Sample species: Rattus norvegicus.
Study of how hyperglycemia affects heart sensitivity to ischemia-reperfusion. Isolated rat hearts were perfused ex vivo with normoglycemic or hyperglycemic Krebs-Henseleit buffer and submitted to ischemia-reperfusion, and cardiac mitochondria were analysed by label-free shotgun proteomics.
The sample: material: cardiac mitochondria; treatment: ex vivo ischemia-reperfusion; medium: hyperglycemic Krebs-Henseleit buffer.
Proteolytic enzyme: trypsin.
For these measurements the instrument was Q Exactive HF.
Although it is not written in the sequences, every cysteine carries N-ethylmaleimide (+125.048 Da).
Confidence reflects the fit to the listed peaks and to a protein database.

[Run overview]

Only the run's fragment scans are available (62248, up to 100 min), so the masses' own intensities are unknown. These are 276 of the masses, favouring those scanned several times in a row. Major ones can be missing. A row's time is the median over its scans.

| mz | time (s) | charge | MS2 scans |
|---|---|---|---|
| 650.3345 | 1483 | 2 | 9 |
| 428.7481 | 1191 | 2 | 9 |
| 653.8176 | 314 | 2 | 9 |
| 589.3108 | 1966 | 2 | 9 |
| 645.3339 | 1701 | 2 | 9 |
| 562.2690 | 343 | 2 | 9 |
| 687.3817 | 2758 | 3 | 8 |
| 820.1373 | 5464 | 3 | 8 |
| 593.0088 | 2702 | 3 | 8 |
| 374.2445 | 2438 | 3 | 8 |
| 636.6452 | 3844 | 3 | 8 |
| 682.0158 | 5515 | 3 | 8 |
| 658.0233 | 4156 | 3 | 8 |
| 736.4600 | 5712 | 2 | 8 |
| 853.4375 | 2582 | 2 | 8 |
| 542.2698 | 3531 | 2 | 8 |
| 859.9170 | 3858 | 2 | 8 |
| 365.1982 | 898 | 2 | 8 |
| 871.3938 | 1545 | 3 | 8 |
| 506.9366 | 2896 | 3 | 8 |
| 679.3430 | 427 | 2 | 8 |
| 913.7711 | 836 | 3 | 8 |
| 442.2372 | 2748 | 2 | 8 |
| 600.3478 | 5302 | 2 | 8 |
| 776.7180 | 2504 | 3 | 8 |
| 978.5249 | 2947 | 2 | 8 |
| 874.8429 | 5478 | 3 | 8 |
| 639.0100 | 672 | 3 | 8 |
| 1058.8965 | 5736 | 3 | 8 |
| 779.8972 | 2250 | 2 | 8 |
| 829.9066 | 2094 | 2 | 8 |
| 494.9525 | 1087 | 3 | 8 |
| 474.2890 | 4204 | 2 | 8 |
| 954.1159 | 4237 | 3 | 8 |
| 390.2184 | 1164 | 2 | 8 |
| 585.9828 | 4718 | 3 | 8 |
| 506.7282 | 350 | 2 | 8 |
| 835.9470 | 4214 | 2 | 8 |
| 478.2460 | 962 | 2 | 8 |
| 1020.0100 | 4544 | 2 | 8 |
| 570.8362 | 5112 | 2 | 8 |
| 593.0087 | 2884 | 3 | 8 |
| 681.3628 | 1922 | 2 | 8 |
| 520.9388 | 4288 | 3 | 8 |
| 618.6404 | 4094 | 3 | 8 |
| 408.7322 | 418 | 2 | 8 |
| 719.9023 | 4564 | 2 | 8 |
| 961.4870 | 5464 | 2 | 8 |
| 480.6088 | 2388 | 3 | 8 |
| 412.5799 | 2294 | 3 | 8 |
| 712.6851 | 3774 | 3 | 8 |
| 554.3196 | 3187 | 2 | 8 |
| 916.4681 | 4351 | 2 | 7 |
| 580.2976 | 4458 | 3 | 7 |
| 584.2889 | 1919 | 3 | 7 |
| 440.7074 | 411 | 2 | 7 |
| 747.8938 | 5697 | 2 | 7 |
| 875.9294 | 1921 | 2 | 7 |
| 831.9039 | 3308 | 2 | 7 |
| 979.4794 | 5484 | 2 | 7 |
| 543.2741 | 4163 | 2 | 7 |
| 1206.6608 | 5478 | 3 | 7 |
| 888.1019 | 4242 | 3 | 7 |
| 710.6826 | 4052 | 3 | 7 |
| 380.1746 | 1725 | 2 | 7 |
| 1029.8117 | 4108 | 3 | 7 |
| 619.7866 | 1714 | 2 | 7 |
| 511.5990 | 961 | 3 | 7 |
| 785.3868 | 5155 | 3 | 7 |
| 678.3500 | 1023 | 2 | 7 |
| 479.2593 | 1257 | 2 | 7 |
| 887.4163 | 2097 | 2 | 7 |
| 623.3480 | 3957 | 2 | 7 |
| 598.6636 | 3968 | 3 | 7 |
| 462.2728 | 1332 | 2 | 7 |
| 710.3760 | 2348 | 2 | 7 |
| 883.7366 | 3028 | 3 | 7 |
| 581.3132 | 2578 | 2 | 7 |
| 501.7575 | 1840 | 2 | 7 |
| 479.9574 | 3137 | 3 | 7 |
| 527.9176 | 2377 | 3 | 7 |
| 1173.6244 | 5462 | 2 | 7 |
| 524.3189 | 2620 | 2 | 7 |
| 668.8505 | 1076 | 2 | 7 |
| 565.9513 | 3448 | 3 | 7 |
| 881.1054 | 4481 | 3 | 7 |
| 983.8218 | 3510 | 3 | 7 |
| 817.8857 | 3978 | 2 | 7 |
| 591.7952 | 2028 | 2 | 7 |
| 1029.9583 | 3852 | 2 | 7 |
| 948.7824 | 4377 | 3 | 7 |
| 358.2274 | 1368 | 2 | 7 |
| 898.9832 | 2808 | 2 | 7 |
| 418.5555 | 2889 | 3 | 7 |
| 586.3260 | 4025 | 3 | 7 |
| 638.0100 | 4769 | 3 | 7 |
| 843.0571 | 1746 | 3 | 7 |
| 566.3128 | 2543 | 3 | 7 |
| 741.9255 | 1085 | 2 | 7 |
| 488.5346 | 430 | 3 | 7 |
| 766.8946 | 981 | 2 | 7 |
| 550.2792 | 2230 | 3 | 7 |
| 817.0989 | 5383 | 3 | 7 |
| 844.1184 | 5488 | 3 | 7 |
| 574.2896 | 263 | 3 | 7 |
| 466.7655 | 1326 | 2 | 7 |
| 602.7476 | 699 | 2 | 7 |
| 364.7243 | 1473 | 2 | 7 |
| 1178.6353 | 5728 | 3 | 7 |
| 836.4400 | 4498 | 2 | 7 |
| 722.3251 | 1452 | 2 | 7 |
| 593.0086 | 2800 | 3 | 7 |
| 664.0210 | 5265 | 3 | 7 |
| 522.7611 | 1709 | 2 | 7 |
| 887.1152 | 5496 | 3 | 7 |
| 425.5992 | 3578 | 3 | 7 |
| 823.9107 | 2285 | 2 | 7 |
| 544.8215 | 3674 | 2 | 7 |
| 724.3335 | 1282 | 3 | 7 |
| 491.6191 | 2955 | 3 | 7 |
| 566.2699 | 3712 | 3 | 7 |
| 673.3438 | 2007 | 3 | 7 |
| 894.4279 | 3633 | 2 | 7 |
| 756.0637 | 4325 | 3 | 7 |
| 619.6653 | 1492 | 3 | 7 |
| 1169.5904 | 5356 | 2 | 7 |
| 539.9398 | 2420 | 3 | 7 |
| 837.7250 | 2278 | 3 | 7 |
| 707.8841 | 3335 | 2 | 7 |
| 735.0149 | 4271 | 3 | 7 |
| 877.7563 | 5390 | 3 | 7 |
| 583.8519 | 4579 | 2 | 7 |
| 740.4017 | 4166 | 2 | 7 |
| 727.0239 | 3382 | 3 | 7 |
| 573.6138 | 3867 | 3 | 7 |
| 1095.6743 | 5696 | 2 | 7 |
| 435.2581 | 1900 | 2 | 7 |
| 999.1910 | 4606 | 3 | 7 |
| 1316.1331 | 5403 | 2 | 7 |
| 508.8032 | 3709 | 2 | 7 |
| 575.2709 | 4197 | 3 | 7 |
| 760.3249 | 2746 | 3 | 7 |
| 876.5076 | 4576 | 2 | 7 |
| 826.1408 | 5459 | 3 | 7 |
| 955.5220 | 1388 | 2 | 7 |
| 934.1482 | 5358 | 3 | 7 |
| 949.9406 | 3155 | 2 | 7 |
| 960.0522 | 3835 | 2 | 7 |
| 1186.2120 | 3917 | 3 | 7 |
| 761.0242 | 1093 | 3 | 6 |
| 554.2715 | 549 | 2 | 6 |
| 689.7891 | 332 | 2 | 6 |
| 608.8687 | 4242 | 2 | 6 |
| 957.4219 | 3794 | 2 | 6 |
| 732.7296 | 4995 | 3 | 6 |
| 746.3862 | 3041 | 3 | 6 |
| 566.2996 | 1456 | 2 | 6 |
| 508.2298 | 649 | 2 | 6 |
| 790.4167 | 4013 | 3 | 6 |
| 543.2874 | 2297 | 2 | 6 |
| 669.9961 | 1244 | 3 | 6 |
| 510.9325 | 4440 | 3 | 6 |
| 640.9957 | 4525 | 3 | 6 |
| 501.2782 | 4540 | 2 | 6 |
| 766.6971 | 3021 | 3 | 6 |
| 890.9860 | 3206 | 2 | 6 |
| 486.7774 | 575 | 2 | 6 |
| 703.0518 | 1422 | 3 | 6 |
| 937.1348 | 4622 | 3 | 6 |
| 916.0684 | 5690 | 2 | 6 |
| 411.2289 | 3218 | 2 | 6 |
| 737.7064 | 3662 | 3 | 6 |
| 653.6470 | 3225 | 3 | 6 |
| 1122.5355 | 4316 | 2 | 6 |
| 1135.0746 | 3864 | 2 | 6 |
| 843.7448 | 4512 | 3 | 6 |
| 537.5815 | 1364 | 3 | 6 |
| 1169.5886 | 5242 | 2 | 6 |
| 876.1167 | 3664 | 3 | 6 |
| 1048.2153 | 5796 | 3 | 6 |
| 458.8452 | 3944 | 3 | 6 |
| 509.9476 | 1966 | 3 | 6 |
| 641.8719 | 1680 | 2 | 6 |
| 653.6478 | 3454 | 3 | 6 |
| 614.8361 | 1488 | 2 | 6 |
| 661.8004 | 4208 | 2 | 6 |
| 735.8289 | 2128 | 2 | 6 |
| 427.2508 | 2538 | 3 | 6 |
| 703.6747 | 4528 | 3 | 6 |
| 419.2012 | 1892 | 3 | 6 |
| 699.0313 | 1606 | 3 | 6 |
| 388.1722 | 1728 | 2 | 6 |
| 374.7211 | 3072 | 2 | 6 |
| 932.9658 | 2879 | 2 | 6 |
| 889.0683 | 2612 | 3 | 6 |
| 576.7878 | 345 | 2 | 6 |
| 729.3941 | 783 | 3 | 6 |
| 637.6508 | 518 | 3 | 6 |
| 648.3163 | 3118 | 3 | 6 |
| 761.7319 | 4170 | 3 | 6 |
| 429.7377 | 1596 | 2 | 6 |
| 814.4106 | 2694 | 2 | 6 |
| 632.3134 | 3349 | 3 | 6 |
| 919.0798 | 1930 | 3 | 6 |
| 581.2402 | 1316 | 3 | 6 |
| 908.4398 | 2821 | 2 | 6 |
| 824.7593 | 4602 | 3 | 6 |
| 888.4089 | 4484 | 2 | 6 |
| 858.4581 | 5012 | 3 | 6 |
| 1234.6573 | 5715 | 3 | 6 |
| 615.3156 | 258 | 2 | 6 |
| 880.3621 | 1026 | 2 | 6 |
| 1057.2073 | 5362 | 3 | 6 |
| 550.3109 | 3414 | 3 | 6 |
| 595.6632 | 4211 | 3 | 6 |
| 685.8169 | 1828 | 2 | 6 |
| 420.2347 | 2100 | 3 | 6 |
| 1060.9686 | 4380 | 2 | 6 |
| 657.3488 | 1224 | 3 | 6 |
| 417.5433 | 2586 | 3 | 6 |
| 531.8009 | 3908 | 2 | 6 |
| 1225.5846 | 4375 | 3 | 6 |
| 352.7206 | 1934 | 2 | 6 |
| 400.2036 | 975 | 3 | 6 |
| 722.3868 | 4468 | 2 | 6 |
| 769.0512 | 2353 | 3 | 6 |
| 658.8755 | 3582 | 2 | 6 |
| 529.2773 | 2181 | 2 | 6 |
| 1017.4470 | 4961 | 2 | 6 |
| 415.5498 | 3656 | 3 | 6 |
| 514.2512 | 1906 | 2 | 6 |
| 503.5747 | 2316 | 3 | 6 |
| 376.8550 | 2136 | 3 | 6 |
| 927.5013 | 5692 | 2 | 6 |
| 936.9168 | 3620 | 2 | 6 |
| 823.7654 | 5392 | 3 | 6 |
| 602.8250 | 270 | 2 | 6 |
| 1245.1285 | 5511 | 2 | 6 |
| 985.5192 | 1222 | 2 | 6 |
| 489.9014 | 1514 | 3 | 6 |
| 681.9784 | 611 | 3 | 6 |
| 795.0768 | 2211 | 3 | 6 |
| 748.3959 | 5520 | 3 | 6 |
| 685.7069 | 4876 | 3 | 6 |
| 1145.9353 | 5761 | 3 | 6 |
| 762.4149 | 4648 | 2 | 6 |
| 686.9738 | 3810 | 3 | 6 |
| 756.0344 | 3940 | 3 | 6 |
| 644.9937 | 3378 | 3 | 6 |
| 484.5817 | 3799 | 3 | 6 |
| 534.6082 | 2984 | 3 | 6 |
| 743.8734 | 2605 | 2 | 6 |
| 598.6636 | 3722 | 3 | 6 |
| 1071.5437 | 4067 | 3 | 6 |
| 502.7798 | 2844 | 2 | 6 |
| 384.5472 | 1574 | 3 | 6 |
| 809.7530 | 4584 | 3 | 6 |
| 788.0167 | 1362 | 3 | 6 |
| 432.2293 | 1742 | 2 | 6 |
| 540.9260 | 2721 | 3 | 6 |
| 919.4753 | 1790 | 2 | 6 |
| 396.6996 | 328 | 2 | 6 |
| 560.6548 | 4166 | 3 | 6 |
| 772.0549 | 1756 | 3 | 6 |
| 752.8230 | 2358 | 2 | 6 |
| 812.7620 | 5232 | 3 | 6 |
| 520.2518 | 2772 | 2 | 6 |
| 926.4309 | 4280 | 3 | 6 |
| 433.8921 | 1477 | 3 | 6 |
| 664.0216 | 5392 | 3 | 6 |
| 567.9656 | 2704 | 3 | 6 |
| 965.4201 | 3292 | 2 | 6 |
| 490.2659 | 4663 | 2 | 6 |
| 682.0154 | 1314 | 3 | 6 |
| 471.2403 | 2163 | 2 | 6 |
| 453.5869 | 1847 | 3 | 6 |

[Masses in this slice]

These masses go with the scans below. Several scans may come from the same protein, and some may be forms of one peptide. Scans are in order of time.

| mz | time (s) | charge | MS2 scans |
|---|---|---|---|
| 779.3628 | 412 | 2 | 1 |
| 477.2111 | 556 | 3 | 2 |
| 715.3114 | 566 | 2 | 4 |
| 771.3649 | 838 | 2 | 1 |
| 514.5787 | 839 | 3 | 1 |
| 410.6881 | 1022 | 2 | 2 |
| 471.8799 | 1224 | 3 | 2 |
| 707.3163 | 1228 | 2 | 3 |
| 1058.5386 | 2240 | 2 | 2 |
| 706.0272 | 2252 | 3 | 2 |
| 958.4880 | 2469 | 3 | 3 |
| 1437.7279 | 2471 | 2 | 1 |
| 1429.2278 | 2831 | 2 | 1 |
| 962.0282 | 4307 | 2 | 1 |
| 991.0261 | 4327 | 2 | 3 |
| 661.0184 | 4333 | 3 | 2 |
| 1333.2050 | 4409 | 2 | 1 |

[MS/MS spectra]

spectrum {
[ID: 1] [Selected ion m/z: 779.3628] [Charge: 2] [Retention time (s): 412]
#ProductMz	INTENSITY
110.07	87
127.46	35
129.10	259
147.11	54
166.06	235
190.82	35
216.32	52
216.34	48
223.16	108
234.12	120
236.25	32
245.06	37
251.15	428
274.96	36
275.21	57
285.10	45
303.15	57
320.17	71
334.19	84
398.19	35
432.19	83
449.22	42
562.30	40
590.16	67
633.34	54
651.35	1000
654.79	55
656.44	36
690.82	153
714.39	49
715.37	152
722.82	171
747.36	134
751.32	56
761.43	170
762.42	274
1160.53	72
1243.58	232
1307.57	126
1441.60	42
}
Peak identities:
y1 +K 147.11
y2 +K 275.21
y10 1160.53
y11 +M(+15.99) 1307.57
y12^2+ +H 722.82
b2 +IH 251.15
b3 +M(+15.99) 398.19
y1-H2O 129.10
y11-CH4SO 1243.58
y12-CH4SO^2+ 690.82
b3-CH4SO 334.19
a2 223.16
prec-CH4SO^2+ 747.36
immonium H 110.07
Best hit: IHM(+15.99)GNCAENTAKK
Estimated probability: 0.90
Close rivals: none in contention

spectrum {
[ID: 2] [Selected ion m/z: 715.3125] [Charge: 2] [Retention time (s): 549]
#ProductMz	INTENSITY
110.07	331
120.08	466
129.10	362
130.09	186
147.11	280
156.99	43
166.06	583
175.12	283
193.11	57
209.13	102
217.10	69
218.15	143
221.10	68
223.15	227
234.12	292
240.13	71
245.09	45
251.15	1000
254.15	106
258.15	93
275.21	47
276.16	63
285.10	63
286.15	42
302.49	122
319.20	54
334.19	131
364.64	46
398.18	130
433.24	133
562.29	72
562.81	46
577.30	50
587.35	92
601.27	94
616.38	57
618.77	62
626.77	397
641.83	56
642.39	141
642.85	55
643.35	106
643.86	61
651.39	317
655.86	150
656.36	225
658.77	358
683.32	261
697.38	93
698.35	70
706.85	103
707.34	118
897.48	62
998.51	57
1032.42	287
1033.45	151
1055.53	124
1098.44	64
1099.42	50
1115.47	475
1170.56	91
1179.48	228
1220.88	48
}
Against scan 1, this peptide measures about 128.10 Da lighter. Recurring here: that scan's b2, b3 and y1. Shifted by that mass, divided by the ion's charge: that scan's y10 to 1032.42 (y9 here), y11 to 1179.48 (y10 here), y12^2+ to 658.77 (y11^2+ here).
Peak identities:
y1 +K 147.11
y2 +A 218.15
y3 +T 319.20
y4 +N 433.24
y5 +E 562.29
y9 1032.42
y10 +M(+15.99) 1179.48
y11^2+ +H 658.77
b2 +IH 251.15
b3 +M(+15.99) 398.18
y1-H2O 129.10
y1-NH3 130.09
y10-CH4SO 1115.47
y11-CH4SO^2+ 626.77
b3-CH4SO 334.19
a2 223.15
prec-CH4SO^2+ 683.32
immonium H 110.07
Best hit: IHM(+15.99)GNCAENTAK
Estimated probability: 0.99
Close rivals: none in contention

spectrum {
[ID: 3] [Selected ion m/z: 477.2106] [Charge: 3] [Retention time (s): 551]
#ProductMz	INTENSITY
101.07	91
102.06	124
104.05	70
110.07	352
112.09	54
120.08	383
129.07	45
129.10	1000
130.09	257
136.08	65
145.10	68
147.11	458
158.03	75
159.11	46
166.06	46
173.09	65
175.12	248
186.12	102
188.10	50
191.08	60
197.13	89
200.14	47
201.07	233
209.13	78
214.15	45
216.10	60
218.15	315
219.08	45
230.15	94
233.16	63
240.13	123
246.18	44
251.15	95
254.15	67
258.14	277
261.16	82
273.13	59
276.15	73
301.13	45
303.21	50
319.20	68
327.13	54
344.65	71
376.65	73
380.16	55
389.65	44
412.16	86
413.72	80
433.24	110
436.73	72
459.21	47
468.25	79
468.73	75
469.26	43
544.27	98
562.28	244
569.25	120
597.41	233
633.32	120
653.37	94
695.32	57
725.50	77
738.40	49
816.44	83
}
Same neutral mass as scan 2, in a different charge state and at about the same time. The peaks in common include that scan's b2, y1, y2, y3, y4 and y5.
Peak identities:
y1 +K 147.11
y2 +A 218.15
y3 +T 319.20
y4 +N 433.24
y5 +E 562.28
y6 +A 633.32
b2 +IH 251.15
b5 +M(+15.99)GN 569.25
y1-H2O 129.10
y1-NH3 130.09
y2-H2O 200.14
y5-H2O 544.27
y5-NH3^2+ 273.13
immonium E 102.06
immonium M 104.05
immonium H 110.07
Best hit: IHM(+15.99)GNCAENTAK
Estimated probability: 0.99
Close rivals: none in contention

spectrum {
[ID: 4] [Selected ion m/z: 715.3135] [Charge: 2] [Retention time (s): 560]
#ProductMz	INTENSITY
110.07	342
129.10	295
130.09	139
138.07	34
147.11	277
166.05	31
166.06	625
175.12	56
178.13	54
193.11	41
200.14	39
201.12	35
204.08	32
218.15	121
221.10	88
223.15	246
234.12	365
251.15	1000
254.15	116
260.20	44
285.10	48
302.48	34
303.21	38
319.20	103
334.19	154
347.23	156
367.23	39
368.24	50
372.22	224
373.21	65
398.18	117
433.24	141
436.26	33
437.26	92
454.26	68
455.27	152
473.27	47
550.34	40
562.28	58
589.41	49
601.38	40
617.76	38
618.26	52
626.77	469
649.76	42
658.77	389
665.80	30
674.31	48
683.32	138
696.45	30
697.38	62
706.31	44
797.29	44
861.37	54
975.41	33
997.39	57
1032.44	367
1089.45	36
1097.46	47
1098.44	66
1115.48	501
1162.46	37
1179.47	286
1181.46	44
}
Same precursor as scan 2 and at about the same time. The peaks in common include that scan's y1, y2, y3, y4, y5, y9, y10 and y11^2+.
Peak identities:
y1 +K 147.11
y2 +A 218.15
y3 +T 319.20
y4 +N 433.24
y5 +E 562.28
y7 +CA 861.37
y8 +N 975.41
y9 +G 1032.44
y10 +M(+15.99) 1179.47
y11^2+ +H 658.77
b2 +IH 251.15
b3 +M(+15.99) 398.18
b8 997.39
y1-H2O 129.10
y1-NH3 130.09
y2-H2O 200.14
y2-NH3 201.12
y10-CH4SO 1115.48
y10-NH3 1162.46
y11-CH4SO^2+ 626.77
y11-H2O^2+ 649.76
b3-CH4SO 334.19
a2 223.15
prec-CH4SO^2+ 683.32
prec-H2O^2+ 706.31
int(HM(+15.99)) 285.10
immonium H 110.07
Best hit: IHM(+15.99)GNCAENTAK
Estimated probability: 0.99
Close rivals: none in contention

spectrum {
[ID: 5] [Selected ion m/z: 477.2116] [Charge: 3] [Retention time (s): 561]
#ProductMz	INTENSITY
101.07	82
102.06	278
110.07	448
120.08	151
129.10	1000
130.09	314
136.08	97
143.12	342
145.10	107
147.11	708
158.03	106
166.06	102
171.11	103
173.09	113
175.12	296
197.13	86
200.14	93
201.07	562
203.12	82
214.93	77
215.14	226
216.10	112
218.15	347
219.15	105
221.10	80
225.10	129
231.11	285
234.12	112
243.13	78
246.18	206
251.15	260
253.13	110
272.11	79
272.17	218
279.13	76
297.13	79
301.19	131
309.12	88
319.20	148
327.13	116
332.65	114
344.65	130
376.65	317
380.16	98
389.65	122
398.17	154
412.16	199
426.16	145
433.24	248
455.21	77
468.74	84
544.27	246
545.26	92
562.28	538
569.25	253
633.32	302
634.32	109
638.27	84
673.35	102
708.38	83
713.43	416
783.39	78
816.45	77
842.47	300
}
The same neutral mass as scan 4, at another charge and at about the same time. Shared peaks include that scan's b2, y1, y2, y3, y4 and y5.
Peak identities:
y1 +K 147.11
y2 +A 218.15
y3 +T 319.20
y4 +N 433.24
y5 +E 562.28
y6 +A 633.32
b2 +IH 251.15
b4 +M(+15.99)G 455.21
b5 +N 569.25
y1-H2O 129.10
y1-NH3 130.09
y2-H2O 200.14
y3-H2O 301.19
y5-H2O 544.27
b7-NH3^2+ 426.16
immonium E 102.06
immonium H 110.07
Best hit: IHM(+15.99)GNCAENTAK
Estimated probability: 0.99
Close rivals: none in contention

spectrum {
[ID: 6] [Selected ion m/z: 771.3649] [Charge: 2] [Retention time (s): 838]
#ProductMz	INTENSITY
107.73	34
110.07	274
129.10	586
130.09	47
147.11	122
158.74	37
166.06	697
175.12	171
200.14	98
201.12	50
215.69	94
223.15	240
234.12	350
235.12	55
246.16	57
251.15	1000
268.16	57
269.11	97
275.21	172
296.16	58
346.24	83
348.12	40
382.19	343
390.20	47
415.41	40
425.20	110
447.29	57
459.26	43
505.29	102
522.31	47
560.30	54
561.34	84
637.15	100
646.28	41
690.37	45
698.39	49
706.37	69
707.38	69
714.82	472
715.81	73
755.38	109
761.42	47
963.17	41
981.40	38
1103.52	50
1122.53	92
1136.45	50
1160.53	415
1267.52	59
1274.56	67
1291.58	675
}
Against scan 1, this peptide measures about 16.00 Da lighter. The peaks in common include that scan's b2, y1, y2 and y10. Shifted by that mass, divided by the ion's charge: that scan's b3 to 382.19, y11 to 1291.58, y12^2+ to 714.82.
Peak identities:
y1 +K 147.11
y2 +K 275.21
y3 +A 346.24
y4 +T 447.29
y5 +N 561.34
y6 +E 690.37
y7 +A 761.42
y9 +NC 1103.52
y10 +G 1160.53
y11 +M 1291.58
y12^2+ +H 714.82
b2 +IH 251.15
b3 +M 382.19
b8 981.40
b11 +NTA 1267.52
y1-H2O 129.10
y1-NH3 130.09
y11-NH3 1274.56
a2 223.15
int(AK) 200.14
int(HM) 269.11
immonium H 110.07
Best hit: IHMGNCAENTAKK
Estimated probability: 0.99
Close rivals: none in contention

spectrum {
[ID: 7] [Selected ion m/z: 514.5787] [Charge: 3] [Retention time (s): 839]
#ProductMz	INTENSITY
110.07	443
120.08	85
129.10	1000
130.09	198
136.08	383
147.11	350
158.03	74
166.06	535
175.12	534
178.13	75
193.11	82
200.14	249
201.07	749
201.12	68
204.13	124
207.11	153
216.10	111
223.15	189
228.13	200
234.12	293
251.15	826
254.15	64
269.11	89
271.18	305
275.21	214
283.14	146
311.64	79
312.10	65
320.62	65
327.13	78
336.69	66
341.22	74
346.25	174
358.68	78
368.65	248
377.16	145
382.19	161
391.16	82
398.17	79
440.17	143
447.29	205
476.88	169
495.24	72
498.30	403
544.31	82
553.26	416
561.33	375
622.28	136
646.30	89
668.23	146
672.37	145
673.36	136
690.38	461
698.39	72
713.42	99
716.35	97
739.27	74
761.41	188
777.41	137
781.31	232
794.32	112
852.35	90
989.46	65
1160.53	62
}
Same neutral mass as scan 6, at another charge and at about the same time. Recurring here: scan 6's y1, y2, y3, y4, y5, y6, y7 and y10.
Peak identities:
y1 +K 147.11
y2 +K 275.21
y3 +A 346.25
y4 +T 447.29
y5 +N 561.33
y6 +E 690.38
y7 +A 761.41
y8 +C 989.46
y8^2+ 495.24
y10 +GN 1160.53
y11^2+ +M 646.30
y12^3+ +H 476.88
b2 +IH 251.15
b3 +M 382.19
b5 +GN 553.26
b6 +C 781.31
b6^2+ 391.16
b7 +A 852.35
y1-H2O 129.10
y1-NH3 130.09
y5-NH3 544.31
y6-H2O 672.37
y6-H2O^2+ 336.69
a2 223.15
int(AK) 200.14
int(NT) 216.10
int(HM) 269.11
int(HMGN) 440.17
immonium H 110.07
Best hit: IHMGNCAENTAKK
Estimated probability: 0.99
Close rivals: none in contention

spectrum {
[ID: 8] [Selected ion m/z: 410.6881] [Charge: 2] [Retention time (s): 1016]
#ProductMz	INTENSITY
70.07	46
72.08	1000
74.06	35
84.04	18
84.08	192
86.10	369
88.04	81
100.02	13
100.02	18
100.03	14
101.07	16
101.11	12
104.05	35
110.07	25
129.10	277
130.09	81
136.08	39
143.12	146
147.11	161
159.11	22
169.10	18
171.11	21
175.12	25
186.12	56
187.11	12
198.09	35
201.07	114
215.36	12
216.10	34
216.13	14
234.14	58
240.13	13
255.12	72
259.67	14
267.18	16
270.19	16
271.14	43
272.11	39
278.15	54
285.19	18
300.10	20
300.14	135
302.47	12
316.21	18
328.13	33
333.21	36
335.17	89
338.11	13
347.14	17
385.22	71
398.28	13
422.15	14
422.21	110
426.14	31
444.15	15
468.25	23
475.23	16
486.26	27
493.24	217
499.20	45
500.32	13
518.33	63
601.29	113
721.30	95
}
Peak identities:
y1 +K 147.11
y2 +M 278.15
y3 +G 335.17
y4 +S 422.21
y5 +A 493.24
y6 +C 721.30
b2 +VC 328.13
y1-H2O 129.10
y1-NH3 130.09
y5-H2O 475.23
a2 300.14
int(ASG-H2O) 198.09
int(ASG) 216.10
int(CA-CO) 272.11
int(CA) 300.10
int(ASGM) 347.14
int(CASG) 444.15
immonium V 72.08
immonium K-NH3 84.08
immonium K 101.11
immonium M 104.05
Best hit: VCASGMK
Estimated probability: 0.99
Close rivals: none in contention
Apparently also in the isolation window: RIDTDLGKVSK, 3+, precursor 411.24. Ions: y2 234.14, b2 270.19, y3 333.21, b3 385.22, b4 486.26, y5 518.33, b5 601.29

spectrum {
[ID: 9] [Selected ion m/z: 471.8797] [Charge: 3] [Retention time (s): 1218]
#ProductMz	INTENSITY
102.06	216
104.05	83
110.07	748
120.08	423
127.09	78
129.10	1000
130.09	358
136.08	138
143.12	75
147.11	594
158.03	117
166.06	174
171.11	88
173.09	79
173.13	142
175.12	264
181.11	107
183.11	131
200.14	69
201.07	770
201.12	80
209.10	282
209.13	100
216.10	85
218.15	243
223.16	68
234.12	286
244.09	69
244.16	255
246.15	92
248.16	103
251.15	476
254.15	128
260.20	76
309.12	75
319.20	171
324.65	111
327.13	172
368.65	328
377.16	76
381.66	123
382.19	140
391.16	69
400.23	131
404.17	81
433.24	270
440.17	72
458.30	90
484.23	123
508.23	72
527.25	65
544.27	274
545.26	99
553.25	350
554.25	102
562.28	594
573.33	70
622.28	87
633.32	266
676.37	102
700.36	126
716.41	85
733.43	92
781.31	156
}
Compared with scan 3, this peptide measures about 15.99 Da lighter. Shared peaks include scan 3's b2, y1, y2, y3, y4, y5 and y6. Shifted by that mass: that scan's b5 to 553.25.
Peak identities:
y1 +K 147.11
y2 +A 218.15
y3 +T 319.20
y4 +N 433.24
y5 +E 562.28
y6 +A 633.32
b2 +IH 251.15
b5 +MGN 553.25
b6 +C 781.31
b6^2+ 391.16
y1-H2O 129.10
y1-NH3 130.09
y2-H2O 200.14
y2-NH3 201.12
y5-H2O 544.27
a2 223.16
int(TA) 173.09
int(NT) 216.10
int(EN) 244.09
int(HMGN) 440.17
immonium E 102.06
immonium M 104.05
immonium H 110.07
Best hit: IHMGNCAENTAK
Estimated probability: 0.99
Close rivals: none in contention

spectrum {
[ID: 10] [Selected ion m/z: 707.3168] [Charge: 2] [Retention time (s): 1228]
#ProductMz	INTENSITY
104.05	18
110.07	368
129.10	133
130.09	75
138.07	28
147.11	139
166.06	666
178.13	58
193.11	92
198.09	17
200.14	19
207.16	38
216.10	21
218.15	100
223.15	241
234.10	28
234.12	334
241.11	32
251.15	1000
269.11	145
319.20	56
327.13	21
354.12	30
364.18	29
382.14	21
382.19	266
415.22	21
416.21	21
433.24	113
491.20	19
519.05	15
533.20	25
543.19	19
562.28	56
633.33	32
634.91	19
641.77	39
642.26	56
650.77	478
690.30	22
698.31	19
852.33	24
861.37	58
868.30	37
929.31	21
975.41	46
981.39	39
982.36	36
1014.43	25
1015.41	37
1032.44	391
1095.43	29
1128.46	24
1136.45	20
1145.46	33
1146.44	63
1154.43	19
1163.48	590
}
Same neutral mass as scan 9, in a different charge state and at about the same time. Shared peaks include that scan's b2, y1, y2, y3, y4 and y5.
Peak identities:
y1 +K 147.11
y2 +A 218.15
y3 +T 319.20
y4 +N 433.24
y5 +E 562.28
y7 +CA 861.37
y8 +N 975.41
y9 +G 1032.44
y10 +M 1163.48
y11^2+ +H 650.77
b2 +IH 251.15
b3 +M 382.19
b8 981.39
b8^2+ 491.20
b9 +N 1095.43
y1-H2O 129.10
y1-NH3 130.09
y2-H2O 200.14
y4-H2O 415.22
y4-NH3 416.21
y9-H2O 1014.43
y9-NH3 1015.41
y10-H2O 1145.46
y10-NH3 1146.44
y11-H2O^2+ 641.77
y11-NH3^2+ 642.26
b3-H2O 364.18
a2 223.15
prec-H2O^2+ 698.31
int(NT-H2O) 198.09
int(NT) 216.10
int(HM-CO) 241.11
int(HM) 269.11
immonium M 104.05
immonium H 110.07
Best hit: IHMGNCAENTAK
Estimated probability: 0.99
Close rivals: none in contention

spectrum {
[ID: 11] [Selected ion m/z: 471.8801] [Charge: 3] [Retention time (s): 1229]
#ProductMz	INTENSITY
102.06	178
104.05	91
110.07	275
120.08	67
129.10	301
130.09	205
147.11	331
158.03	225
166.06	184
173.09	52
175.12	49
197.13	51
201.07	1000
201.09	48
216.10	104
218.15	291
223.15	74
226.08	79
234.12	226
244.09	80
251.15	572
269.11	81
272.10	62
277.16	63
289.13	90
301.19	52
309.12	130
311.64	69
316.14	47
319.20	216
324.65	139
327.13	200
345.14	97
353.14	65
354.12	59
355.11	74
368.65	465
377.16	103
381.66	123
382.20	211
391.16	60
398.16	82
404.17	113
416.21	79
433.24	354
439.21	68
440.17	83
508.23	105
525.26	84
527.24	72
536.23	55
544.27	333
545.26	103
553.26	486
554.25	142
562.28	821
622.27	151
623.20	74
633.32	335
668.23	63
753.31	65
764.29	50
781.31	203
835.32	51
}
Same neutral mass as scan 10, in a different charge state and at about the same time. Shared peaks include that scan's b2, y1, y2, y3, y4 and y5.
Peak identities:
y1 +K 147.11
y2 +A 218.15
y3 +T 319.20
y4 +N 433.24
y5 +E 562.28
y6 +A 633.32
b2 +IH 251.15
b4 +MG 439.21
b5 +N 553.26
b6 +C 781.31
b6^2+ 391.16
y1-H2O 129.10
y1-NH3 130.09
y3-H2O 301.19
y4-NH3 416.21
y5-H2O 544.27
y5-NH3 545.26
b5-NH3 536.23
b6-NH3 764.29
b7-NH3 835.32
a2 223.15
a5 525.26
int(TA) 173.09
int(AE) 201.09
int(NT) 216.10
int(EN-H2O) 226.08
int(EN) 244.09
int(HM) 269.11
int(ENT-H2O) 327.13
int(ENT) 345.14
int(HMGN) 440.17
immonium E 102.06
immonium M 104.05
immonium H 110.07
Best hit: IHMGNCAENTAK
Estimated probability: 0.99
Close rivals: none in contention

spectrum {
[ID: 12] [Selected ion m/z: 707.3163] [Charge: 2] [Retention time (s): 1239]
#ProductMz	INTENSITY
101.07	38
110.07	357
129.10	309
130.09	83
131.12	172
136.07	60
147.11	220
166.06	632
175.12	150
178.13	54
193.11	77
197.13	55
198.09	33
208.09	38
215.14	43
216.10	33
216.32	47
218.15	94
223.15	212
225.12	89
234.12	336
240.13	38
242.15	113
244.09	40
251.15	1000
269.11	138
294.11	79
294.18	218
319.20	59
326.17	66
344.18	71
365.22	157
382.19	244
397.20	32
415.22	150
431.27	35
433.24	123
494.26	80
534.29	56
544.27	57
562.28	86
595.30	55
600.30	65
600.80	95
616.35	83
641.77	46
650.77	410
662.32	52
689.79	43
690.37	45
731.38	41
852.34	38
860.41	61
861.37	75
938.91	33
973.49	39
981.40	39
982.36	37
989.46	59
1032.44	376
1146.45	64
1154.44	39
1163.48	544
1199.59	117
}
Same neutral mass as scan 11, in a different charge state and at about the same time. Shared peaks include scan 11's b2, y1, y2, y3, y4 and y5.
Peak identities:
y1 +K 147.11
y2 +A 218.15
y3 +T 319.20
y4 +N 433.24
y5 +E 562.28
y7 +CA 861.37
y9 +GN 1032.44
y10 +M 1163.48
y11^2+ +H 650.77
b2 +IH 251.15
b3 +M 382.19
b7 852.34
b8 +E 981.40
y1-H2O 129.10
y1-NH3 130.09
y5-H2O 544.27
y10-NH3 1146.45
y11-H2O^2+ 641.77
a2 223.15
int(NT-H2O) 198.09
int(NT) 216.10
int(EN) 244.09
int(HM) 269.11
immonium H 110.07
Best hit: IHMGNCAENTAK
Estimated probability: 0.99
Close rivals: none in contention

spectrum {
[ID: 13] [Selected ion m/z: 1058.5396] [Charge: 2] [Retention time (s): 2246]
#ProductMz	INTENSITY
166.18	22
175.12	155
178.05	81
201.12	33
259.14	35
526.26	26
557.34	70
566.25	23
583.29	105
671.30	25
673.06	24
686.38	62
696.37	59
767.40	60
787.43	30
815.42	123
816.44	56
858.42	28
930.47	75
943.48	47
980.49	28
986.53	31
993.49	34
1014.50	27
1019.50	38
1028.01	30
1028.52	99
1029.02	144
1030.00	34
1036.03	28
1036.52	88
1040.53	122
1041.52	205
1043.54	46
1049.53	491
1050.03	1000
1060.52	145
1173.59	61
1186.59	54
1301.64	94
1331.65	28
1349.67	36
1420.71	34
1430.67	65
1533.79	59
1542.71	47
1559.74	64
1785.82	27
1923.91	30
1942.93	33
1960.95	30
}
Peak identities:
y1 +R 175.12
y4 +SYT 526.26
y5 +G 583.29
y6 +I 696.37
y7 +A 767.40
y8 +Y 930.47
y10 +DK 1173.59
y11 +Q 1301.64
y12 +E 1430.67
y13 +E 1559.74
y14^2+ +R 858.42
b2 +LS 201.12
b5 +ISR 557.34
b6 +E 686.38
b7 +E 815.42
b8 +Q 943.48
b10 +DK 1186.59
b11 +Y 1349.67
b12 +A 1420.71
b13 +I 1533.79
y2-NH3 259.14
y5-NH3 566.25
y9-NH3 1041.52
y13-NH3 1542.71
y15-NH3 1785.82
y17-NH3^2+ 993.49
b11-H2O 1331.65
b17-H2O 1923.91
prec-H2O^2+ 1049.53
prec-NH3^2+ 1050.03
Best hit: LSISREEQDKYAIGSYTR
Estimated probability: 0.99
Close rivals: none in contention

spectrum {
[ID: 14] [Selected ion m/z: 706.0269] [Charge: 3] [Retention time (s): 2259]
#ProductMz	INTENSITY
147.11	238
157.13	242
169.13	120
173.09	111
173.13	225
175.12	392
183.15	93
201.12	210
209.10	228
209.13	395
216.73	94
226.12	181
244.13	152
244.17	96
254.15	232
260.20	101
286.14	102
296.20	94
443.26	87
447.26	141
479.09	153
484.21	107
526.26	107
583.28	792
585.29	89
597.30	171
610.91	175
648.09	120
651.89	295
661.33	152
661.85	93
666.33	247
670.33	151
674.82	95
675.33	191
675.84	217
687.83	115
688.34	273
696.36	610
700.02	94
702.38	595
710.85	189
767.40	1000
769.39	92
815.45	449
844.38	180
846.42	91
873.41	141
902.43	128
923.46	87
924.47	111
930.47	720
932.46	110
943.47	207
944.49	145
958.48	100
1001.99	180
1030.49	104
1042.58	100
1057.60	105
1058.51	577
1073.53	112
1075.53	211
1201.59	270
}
Same neutral mass as scan 13, in a different charge state and at about the same time. Shared peaks include scan 13's b2, b8, y1, y4, y5, y6, y7 and y8.
Peak identities:
y1 +R 175.12
y4 +SYT 526.26
y5 +G 583.28
y6 +I 696.36
y7 +A 767.40
y8 +Y 930.47
y16^2+ 958.48
y17^2+ +S 1001.99
b2 +LS 201.12
b8 943.47
b9 +D 1058.51
b11^2+ +KY 675.33
b12^2+ +A 710.85
b3-H2O 296.20
b10-NH3^2+ 585.29
b11-H2O^2+ 666.33
a2 173.13
prec-H2O^3+ 700.02
int(DK) 244.13
b11^2+ 13C 675.84
Best hit: LSISREEQDKYAIGSYTR
Estimated probability: 0.99
Close rivals: none in contention

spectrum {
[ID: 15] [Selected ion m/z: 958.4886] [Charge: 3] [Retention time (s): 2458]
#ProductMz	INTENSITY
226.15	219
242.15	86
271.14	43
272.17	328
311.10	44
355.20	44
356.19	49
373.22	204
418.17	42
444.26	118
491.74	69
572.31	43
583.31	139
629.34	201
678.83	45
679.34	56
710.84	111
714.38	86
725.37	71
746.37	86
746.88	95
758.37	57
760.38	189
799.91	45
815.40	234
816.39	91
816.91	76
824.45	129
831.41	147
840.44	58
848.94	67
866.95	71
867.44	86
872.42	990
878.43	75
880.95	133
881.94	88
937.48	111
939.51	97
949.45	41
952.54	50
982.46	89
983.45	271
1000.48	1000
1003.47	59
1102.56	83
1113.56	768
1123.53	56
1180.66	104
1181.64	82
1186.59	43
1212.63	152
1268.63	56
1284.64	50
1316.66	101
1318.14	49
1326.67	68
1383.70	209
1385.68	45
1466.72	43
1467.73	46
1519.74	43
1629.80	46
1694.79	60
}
Peak identities:
y3 +PTR 373.22
y4 +A 444.26
y5 +Q 572.31
y6 +G 629.34
y7 +E 758.37
y8 +G 815.40
y9 +G 872.42
y10 +Q 1000.48
y11 +I 1113.56
y12 +V 1212.63
y13 +N 1326.67
y14 +G 1383.70
y24^2+ 1316.66
b3 +AGI 242.15
b7 725.37
b8 +V 824.45
b9 +K 952.54
b11 +EV 1180.66
b15^2+ 831.41
b16^2+ +V 880.95
b17^2+ +I 937.48
y3-NH3 356.19
y10-H2O 982.46
y10-NH3 983.45
y10-H2O^2+ 491.74
y15-CH4SO 1466.72
y16-CH4SO 1629.80
int(PK) 226.15
int(GNV) 271.14
int(YM(+15.99)) 311.10
int(PKE) 355.20
int(M(+15.99)GNV) 418.17
int(PKEEV) 583.31
y15-CH4SO 13C 1467.73
Best hit: AGIPKEEVKEVYM(+15.99)GNVIQGGEGQAPTR
Estimated probability: 0.99
Close rivals: none in contention

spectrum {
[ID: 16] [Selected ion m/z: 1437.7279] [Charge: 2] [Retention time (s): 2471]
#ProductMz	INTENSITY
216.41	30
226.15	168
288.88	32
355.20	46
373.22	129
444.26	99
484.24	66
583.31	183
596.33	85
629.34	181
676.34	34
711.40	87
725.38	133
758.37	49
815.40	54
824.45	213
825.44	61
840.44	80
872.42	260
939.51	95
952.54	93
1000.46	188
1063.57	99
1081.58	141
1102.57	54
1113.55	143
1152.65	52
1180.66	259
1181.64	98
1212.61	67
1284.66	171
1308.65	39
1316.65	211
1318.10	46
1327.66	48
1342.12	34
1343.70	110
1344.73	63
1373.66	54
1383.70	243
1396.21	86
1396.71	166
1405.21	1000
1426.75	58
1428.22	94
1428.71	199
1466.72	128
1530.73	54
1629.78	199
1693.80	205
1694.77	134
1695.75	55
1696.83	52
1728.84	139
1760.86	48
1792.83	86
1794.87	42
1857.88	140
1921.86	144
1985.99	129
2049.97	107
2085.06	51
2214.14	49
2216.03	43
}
Peak identities:
y3 +PTR 373.22
y4 +A 444.26
y6 +GQ 629.34
y7 +E 758.37
y8 +G 815.40
y9 +G 872.42
y10 +Q 1000.46
y11 +I 1113.55
y12 +V 1212.61
y14 +GN 1383.70
y15 +M(+15.99) 1530.73
y16 +Y 1693.80
y17 +V 1792.83
y18 +E 1921.86
y19 +K 2049.97
y24^2+ 1316.65
b6 596.33
b7 +E 725.38
b8 +V 824.45
b9 +K 952.54
b10 +E 1081.58
b11 +V 1180.66
b12 +Y 1343.70
b16 1760.86
y13-H2O 1308.65
y15-CH4SO 1466.72
y16-CH4SO 1629.78
y19-CH4SO 1985.99
y20-CH4SO 2085.06
b10-H2O 1063.57
b13-CH4SO 1426.75
a11 1152.65
prec-CH4SO^2+ 1405.21
prec-H2O^2+ 1428.22
prec-NH3^2+ 1428.71
int(PK) 226.15
int(PKE) 355.20
int(PKEE) 484.24
int(PKEEVK) 711.40
Best hit: AGIPKEEVKEVYM(+15.99)GNVIQGGEGQAPTR at M+1
Estimated probability: 0.99
Close rivals: none in contention

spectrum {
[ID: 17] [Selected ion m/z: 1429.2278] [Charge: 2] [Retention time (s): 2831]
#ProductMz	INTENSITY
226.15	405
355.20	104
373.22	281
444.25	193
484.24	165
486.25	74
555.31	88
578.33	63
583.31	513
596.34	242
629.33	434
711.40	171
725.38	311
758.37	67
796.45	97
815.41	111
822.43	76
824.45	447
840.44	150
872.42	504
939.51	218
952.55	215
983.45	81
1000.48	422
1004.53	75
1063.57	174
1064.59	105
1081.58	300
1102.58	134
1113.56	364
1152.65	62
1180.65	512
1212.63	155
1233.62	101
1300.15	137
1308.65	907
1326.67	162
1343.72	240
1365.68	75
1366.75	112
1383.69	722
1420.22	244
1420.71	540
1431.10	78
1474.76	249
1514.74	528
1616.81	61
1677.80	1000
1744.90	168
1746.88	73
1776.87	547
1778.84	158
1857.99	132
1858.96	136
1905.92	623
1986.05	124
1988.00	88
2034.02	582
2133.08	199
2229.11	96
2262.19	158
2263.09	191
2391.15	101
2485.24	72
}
Compared with scan 15, the neutral mass is about 16.00 Da lighter. Recurring here: that scan's y7, y8, y9, y10, y11, y12, y13 and y14. Moved by the same mass, divided by the ion's charge: that scan's y24^2+ to 1308.65.
Peak identities:
y3 +PTR 373.22
y4 +A 444.25
y6 +GQ 629.33
y7 +E 758.37
y8 +G 815.41
y9 +G 872.42
y10 +Q 1000.48
y11 +I 1113.56
y12 +V 1212.63
y13 +N 1326.67
y14 +G 1383.69
y15 +M 1514.74
y16 +Y 1677.80
y17 +V 1776.87
y18 +E 1905.92
y19 +K 2034.02
y20 +V 2133.08
y22 +EE 2391.15
y24^2+ +PK 1308.65
b6 596.34
b7 +E 725.38
b8 +V 824.45
b9 +K 952.55
b10 +E 1081.58
b11 +V 1180.65
b12 +Y 1343.72
b13 +M 1474.76
b16 +GNV 1744.90
b17 +I 1857.99
b18 +Q 1986.05
b21 +GGE 2229.11
b24 +GQA 2485.24
y10-NH3 983.45
y14-H2O 1365.68
y24-NH3^2+ 1300.15
b6-H2O 578.33
b10-H2O 1063.57
a8 796.45
a11 1152.65
prec-H2O^2+ 1420.22
prec-NH3^2+ 1420.71
int(PK) 226.15
int(PKE) 355.20
int(PKEE) 484.24
int(KEEV) 486.25
int(PKEEV) 583.31
int(PKEEVK) 711.40
Best hit: AGIPKEEVKEVYMGNVIQGGEGQAPTR
Estimated probability: 0.99
Close rivals: none in contention

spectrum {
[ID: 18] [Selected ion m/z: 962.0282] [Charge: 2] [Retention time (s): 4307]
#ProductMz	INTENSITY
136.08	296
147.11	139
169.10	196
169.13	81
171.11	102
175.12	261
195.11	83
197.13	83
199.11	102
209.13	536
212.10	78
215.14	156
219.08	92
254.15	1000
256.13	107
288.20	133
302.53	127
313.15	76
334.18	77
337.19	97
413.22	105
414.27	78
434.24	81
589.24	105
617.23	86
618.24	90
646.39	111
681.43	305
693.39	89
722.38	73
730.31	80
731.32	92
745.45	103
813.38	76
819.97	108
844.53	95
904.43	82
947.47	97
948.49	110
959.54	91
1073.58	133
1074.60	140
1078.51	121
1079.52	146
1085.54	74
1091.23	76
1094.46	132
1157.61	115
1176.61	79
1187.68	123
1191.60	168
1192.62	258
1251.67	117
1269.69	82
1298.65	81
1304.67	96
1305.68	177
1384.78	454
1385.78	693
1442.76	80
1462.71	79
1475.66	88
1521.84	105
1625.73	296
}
Peak identities:
y1 +R 175.12
y4 +SAT 434.24
y6 +IV 646.39
y7 +V 745.45
y8 +V 844.53
y9 +D 959.54
y10 +N 1073.58
y13 +PTL 1384.78
b11 1176.61
immonium Y 136.08
y13 13C 1385.78
Best hit: SYASKPTLNDVVIVSATR at M+2
Estimated probability: 0.90
Close rivals: none in contention

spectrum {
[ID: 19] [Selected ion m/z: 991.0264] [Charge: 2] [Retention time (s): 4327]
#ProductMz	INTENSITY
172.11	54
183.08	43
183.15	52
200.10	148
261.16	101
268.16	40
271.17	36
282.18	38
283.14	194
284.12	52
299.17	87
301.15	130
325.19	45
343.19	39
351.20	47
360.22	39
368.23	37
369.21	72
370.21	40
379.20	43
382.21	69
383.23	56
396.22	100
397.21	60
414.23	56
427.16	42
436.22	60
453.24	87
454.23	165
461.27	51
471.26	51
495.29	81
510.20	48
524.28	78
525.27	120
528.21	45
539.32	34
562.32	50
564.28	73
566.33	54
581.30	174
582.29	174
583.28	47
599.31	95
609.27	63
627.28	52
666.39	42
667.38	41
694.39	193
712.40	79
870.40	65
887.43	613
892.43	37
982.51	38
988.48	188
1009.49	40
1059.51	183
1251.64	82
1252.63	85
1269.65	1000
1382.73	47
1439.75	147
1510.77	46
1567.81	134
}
Peak identities:
y2 +NK 261.16
y3 +V 360.22
y4 +T 461.27
y5 +T 562.32
y7 +PC 887.43
y8 +T 988.48
y9 +A 1059.51
y11 +PI 1269.65
y12 +L 1382.73
y13 +G 1439.75
y15 +GA 1567.81
b2 +QA 200.10
b3 +T 301.15
b4 +L 414.23
b5 +G 471.26
b7 +AG 599.31
b8 +L 712.40
y3-NH3 343.19
y7-NH3 870.40
y11-H2O 1251.64
y11-NH3 1252.63
b2-NH3 183.08
b3-H2O 283.14
b4-H2O 396.22
b4-NH3 397.21
b5-H2O 453.24
b5-NH3 454.23
b6-H2O 524.28
b6-NH3 525.27
b7-H2O 581.30
b7-NH3 582.29
b8-H2O 694.39
a2 172.11
prec-NH3^2+ 982.51
int(GLP) 268.16
int(PIA) 282.18
int(LGAG) 299.17
int(PIAT) 383.23
int(TPC) 427.16
int(TPCT) 528.21
int(PCTTV) 627.28
Best hit: QATLGAGLPIATPCTTVNK
Estimated probability: 0.99
Close rivals: none in contention

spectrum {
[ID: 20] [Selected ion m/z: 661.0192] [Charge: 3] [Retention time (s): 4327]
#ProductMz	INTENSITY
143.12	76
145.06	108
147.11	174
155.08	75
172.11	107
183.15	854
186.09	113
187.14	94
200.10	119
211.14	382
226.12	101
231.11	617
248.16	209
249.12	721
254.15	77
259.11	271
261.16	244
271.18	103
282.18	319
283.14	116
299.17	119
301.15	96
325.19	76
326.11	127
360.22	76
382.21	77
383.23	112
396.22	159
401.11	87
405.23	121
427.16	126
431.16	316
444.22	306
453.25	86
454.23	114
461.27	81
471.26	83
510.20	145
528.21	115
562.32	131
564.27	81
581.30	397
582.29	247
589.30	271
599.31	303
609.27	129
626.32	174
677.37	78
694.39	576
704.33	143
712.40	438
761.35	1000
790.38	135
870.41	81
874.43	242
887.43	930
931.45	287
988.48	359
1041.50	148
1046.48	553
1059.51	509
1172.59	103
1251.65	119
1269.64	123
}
The same neutral mass as scan 19, in a different charge state and at about the same time. The peaks in common include that scan's y2, y3, y4, y5, y7, y8, y9 and y11.
Peak identities:
y1 +K 147.11
y2 +N 261.16
y3 +V 360.22
y4 +T 461.27
y5 +T 562.32
y6 +C 790.38
y7 +P 887.43
y7^2+ 444.22
y8 +T 988.48
y9 +A 1059.51
y10 +I 1172.59
y11 +P 1269.64
b2 +QA 200.10
b3 +T 301.15
b5 +LG 471.26
b7 +AG 599.31
b8 +L 712.40
y7-NH3 870.41
y9-H2O 1041.50
y11-H2O^2+ 626.32
b3-H2O 283.14
b4-H2O 396.22
b5-H2O 453.25
b5-NH3 454.23
b7-H2O 581.30
b8-H2O 694.39
a2 172.11
int(LP-CO) 183.15
int(GAG) 186.09
int(LP) 211.14
int(PIA) 282.18
int(LGAG) 299.17
int(PC) 326.11
int(PIAT) 383.23
int(TPC) 427.16
int(CTT) 431.16
int(TPCT) 528.21
Best hit: QATLGAGLPIATPCTTVNK
Estimated probability: 0.99
Close rivals: none in contention

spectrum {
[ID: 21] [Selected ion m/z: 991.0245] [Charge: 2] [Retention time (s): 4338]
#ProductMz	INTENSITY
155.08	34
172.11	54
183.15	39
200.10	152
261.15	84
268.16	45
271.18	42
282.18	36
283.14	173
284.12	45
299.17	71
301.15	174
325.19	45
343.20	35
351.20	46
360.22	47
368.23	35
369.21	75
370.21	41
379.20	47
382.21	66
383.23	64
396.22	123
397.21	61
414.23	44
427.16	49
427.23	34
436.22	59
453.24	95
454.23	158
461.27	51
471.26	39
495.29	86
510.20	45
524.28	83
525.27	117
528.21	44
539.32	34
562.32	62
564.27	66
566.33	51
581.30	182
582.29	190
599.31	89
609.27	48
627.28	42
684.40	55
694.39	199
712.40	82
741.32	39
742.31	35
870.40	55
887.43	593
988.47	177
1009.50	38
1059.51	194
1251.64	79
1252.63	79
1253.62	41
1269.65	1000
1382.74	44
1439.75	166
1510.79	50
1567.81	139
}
The same neutral mass as scan 20, at another charge and at about the same time. Shared peaks include that scan's y2, y3, y4, y5, y7, y8, y9 and y11.
Peak identities:
y2 +NK 261.15
y3 +V 360.22
y4 +T 461.27
y5 +T 562.32
y7 +PC 887.43
y8 +T 988.47
y9 +A 1059.51
y11 +PI 1269.65
y12 +L 1382.74
y13 +G 1439.75
y14 +A 1510.79
y15 +G 1567.81
b2 +QA 200.10
b3 +T 301.15
b4 +L 414.23
b5 +G 471.26
b7 +AG 599.31
b8 +L 712.40
y3-NH3 343.20
y7-NH3 870.40
y11-H2O 1251.64
y11-NH3 1252.63
b3-H2O 283.14
b4-H2O 396.22
b4-NH3 397.21
b5-H2O 453.24
b5-NH3 454.23
b6-H2O 524.28
b6-NH3 525.27
b7-H2O 581.30
b7-NH3 582.29
b8-H2O 694.39
a2 172.11
a8 684.40
int(GLP) 268.16
int(PIA) 282.18
int(LGAG) 299.17
int(PIAT) 383.23
int(TPC) 427.16
int(TPCT) 528.21
int(PCTTV) 627.28
int(PCTTVN) 741.32
Best hit: QATLGAGLPIATPCTTVNK
Estimated probability: 0.99
Close rivals: none in contention

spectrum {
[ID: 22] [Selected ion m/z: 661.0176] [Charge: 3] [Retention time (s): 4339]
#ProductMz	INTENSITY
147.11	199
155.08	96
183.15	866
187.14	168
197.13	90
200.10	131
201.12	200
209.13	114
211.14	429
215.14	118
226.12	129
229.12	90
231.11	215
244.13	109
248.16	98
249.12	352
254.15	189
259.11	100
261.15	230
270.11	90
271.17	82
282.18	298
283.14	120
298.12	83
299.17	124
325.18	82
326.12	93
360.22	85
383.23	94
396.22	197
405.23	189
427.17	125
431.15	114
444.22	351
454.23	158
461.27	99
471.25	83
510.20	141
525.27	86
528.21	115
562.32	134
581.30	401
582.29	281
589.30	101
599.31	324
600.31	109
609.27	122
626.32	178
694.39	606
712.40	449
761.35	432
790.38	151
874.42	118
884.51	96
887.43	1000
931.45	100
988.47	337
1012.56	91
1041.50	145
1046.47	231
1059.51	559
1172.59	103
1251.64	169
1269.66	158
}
Same neutral mass as scan 21, in a different charge state and at about the same time. Shared peaks include that scan's b8, y2, y3, y4, y7, y8, y9 and y11.
Peak identities:
y1 +K 147.11
y2 +N 261.15
y3 +V 360.22
y4 +T 461.27
y6 +CT 790.38
y7 +P 887.43
y7^2+ 444.22
y8 +T 988.47
y9 +A 1059.51
y10 +I 1172.59
y11 +P 1269.66
b2 +QA 200.10
b5 +TLG 471.25
b7 +AG 599.31
b8 +L 712.40
y2-NH3 244.13
y9-H2O 1041.50
y11-H2O 1251.64
y11-H2O^2+ 626.32
b3-H2O 283.14
b4-H2O 396.22
b5-NH3 454.23
b6-NH3 525.27
b7-H2O 581.30
b8-H2O 694.39
int(LP-CO) 183.15
int(TL-CO) 187.14
int(TL-H2O) 197.13
int(TV) 201.12
int(LP) 211.14
int(TL) 215.14
int(PIA) 282.18
int(PC-CO) 298.12
int(LGAG) 299.17
int(PC) 326.12
int(PIAT) 383.23
int(TPCT) 528.21
Best hit: QATLGAGLPIATPCTTVNK
Estimated probability: 0.99
Close rivals: none in contention

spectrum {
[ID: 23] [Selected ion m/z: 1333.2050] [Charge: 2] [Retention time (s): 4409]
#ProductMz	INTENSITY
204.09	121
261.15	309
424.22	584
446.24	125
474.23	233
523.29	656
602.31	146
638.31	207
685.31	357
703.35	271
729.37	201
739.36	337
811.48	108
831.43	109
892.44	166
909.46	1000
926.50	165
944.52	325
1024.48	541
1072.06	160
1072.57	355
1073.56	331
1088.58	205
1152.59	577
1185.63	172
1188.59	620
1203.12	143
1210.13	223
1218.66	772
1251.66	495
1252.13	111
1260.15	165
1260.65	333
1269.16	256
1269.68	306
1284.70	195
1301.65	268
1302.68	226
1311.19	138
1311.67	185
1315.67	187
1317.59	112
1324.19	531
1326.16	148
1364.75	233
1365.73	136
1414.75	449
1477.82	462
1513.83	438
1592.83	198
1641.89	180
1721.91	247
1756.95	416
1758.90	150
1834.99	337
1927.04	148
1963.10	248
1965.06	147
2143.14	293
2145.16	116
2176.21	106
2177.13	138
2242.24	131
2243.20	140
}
Peak identities:
y2 +NK 261.15
y3 +Y 424.22
y4 +V 523.29
y5 +D 638.31
y6 +T 739.36
y8 +GL 909.46
y9 +D 1024.48
y10 +K 1152.59
y11 +V 1251.66
y12 +I 1364.75
y13 +L 1477.82
y14 +D 1592.83
y15 +E 1721.91
y16 +L 1834.99
y17 +K 1963.10
y20 +GGV 2176.21
y20^2+ 1088.58
y22^2+ +PY 1218.66
y23^2+ +T 1269.16
b8 703.35
b9 +K 831.43
b10 +L 944.52
b11 +E 1073.56
b12 +D 1188.59
b13 +L 1301.65
b14 +I 1414.75
b15 +V 1513.83
b17 +KD 1756.95
b19 +GL 1927.04
b21 +TD 2143.14
b21^2+ 1072.06
b22 +V 2242.24
b23^2+ +Y 1203.12
b24^2+ +N 1260.15
y8-NH3 892.44
y22-NH3^2+ 1210.13
y23-NH3^2+ 1260.65
b10-H2O 926.50
prec-H2O^2+ 1324.19
int(PYGGV) 474.23
b21^2+ 13C 1072.57
Best hit: GATPYGGVKLEDLIVKDGLTDVYNK
Estimated probability: 0.99
Close rivals: none in contention

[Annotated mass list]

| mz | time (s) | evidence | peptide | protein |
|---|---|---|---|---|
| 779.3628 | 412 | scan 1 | IHM(+15.99)GNCAENTAKK | Acat1 |
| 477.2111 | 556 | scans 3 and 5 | IHM(+15.99)GNCAENTAK | Acat1 |
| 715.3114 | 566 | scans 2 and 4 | IHM(+15.99)GNCAENTAK | Acat1 |
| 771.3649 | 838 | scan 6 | IHMGNCAENTAKK | Acat1 |
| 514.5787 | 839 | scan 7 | IHMGNCAENTAKK | Acat1 |
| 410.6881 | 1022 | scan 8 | VCASGMK | Acat1 |
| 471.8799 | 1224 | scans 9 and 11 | IHMGNCAENTAK | Acat1 |
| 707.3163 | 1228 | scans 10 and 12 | IHMGNCAENTAK | Acat1 |
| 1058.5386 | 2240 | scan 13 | LSISREEQDKYAIGSYTR | Acat1 |
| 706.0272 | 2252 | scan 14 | LSISREEQDKYAIGSYTR | Acat1 |
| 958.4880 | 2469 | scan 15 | AGIPKEEVKEVYM(+15.99)GNVIQGGEGQAPTR | Acat1 |
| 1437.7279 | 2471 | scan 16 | AGIPKEEVKEVYM(+15.99)GNVIQGGEGQAPTR at M+1 | Acat1 |
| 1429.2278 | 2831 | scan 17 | AGIPKEEVKEVYMGNVIQGGEGQAPTR | Acat1 |
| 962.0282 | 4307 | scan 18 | SYASKPTLNDVVIVSATR at M+2 | Acat1 |
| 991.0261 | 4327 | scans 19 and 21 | QATLGAGLPIATPCTTVNK | Acat1 |
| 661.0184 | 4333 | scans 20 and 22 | QATLGAGLPIATPCTTVNK | Acat1 |
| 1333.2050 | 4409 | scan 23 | GATPYGGVKLEDLIVKDGLTDVYNK | Acat1 |

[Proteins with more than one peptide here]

- Scans 1, 2, 3, 4, 5, 6, 7, 8, 9, 10, 11, 12, 13, 14, 15, 16, 17, 18, 19, 20, 21, 22 and 23: 8 peptides of Acetyl-CoA acetyltransferase, mitochondrial (Acat1, P17764). These scans cover residues 29-46, 76-128 and 163-218 of its 424 residues.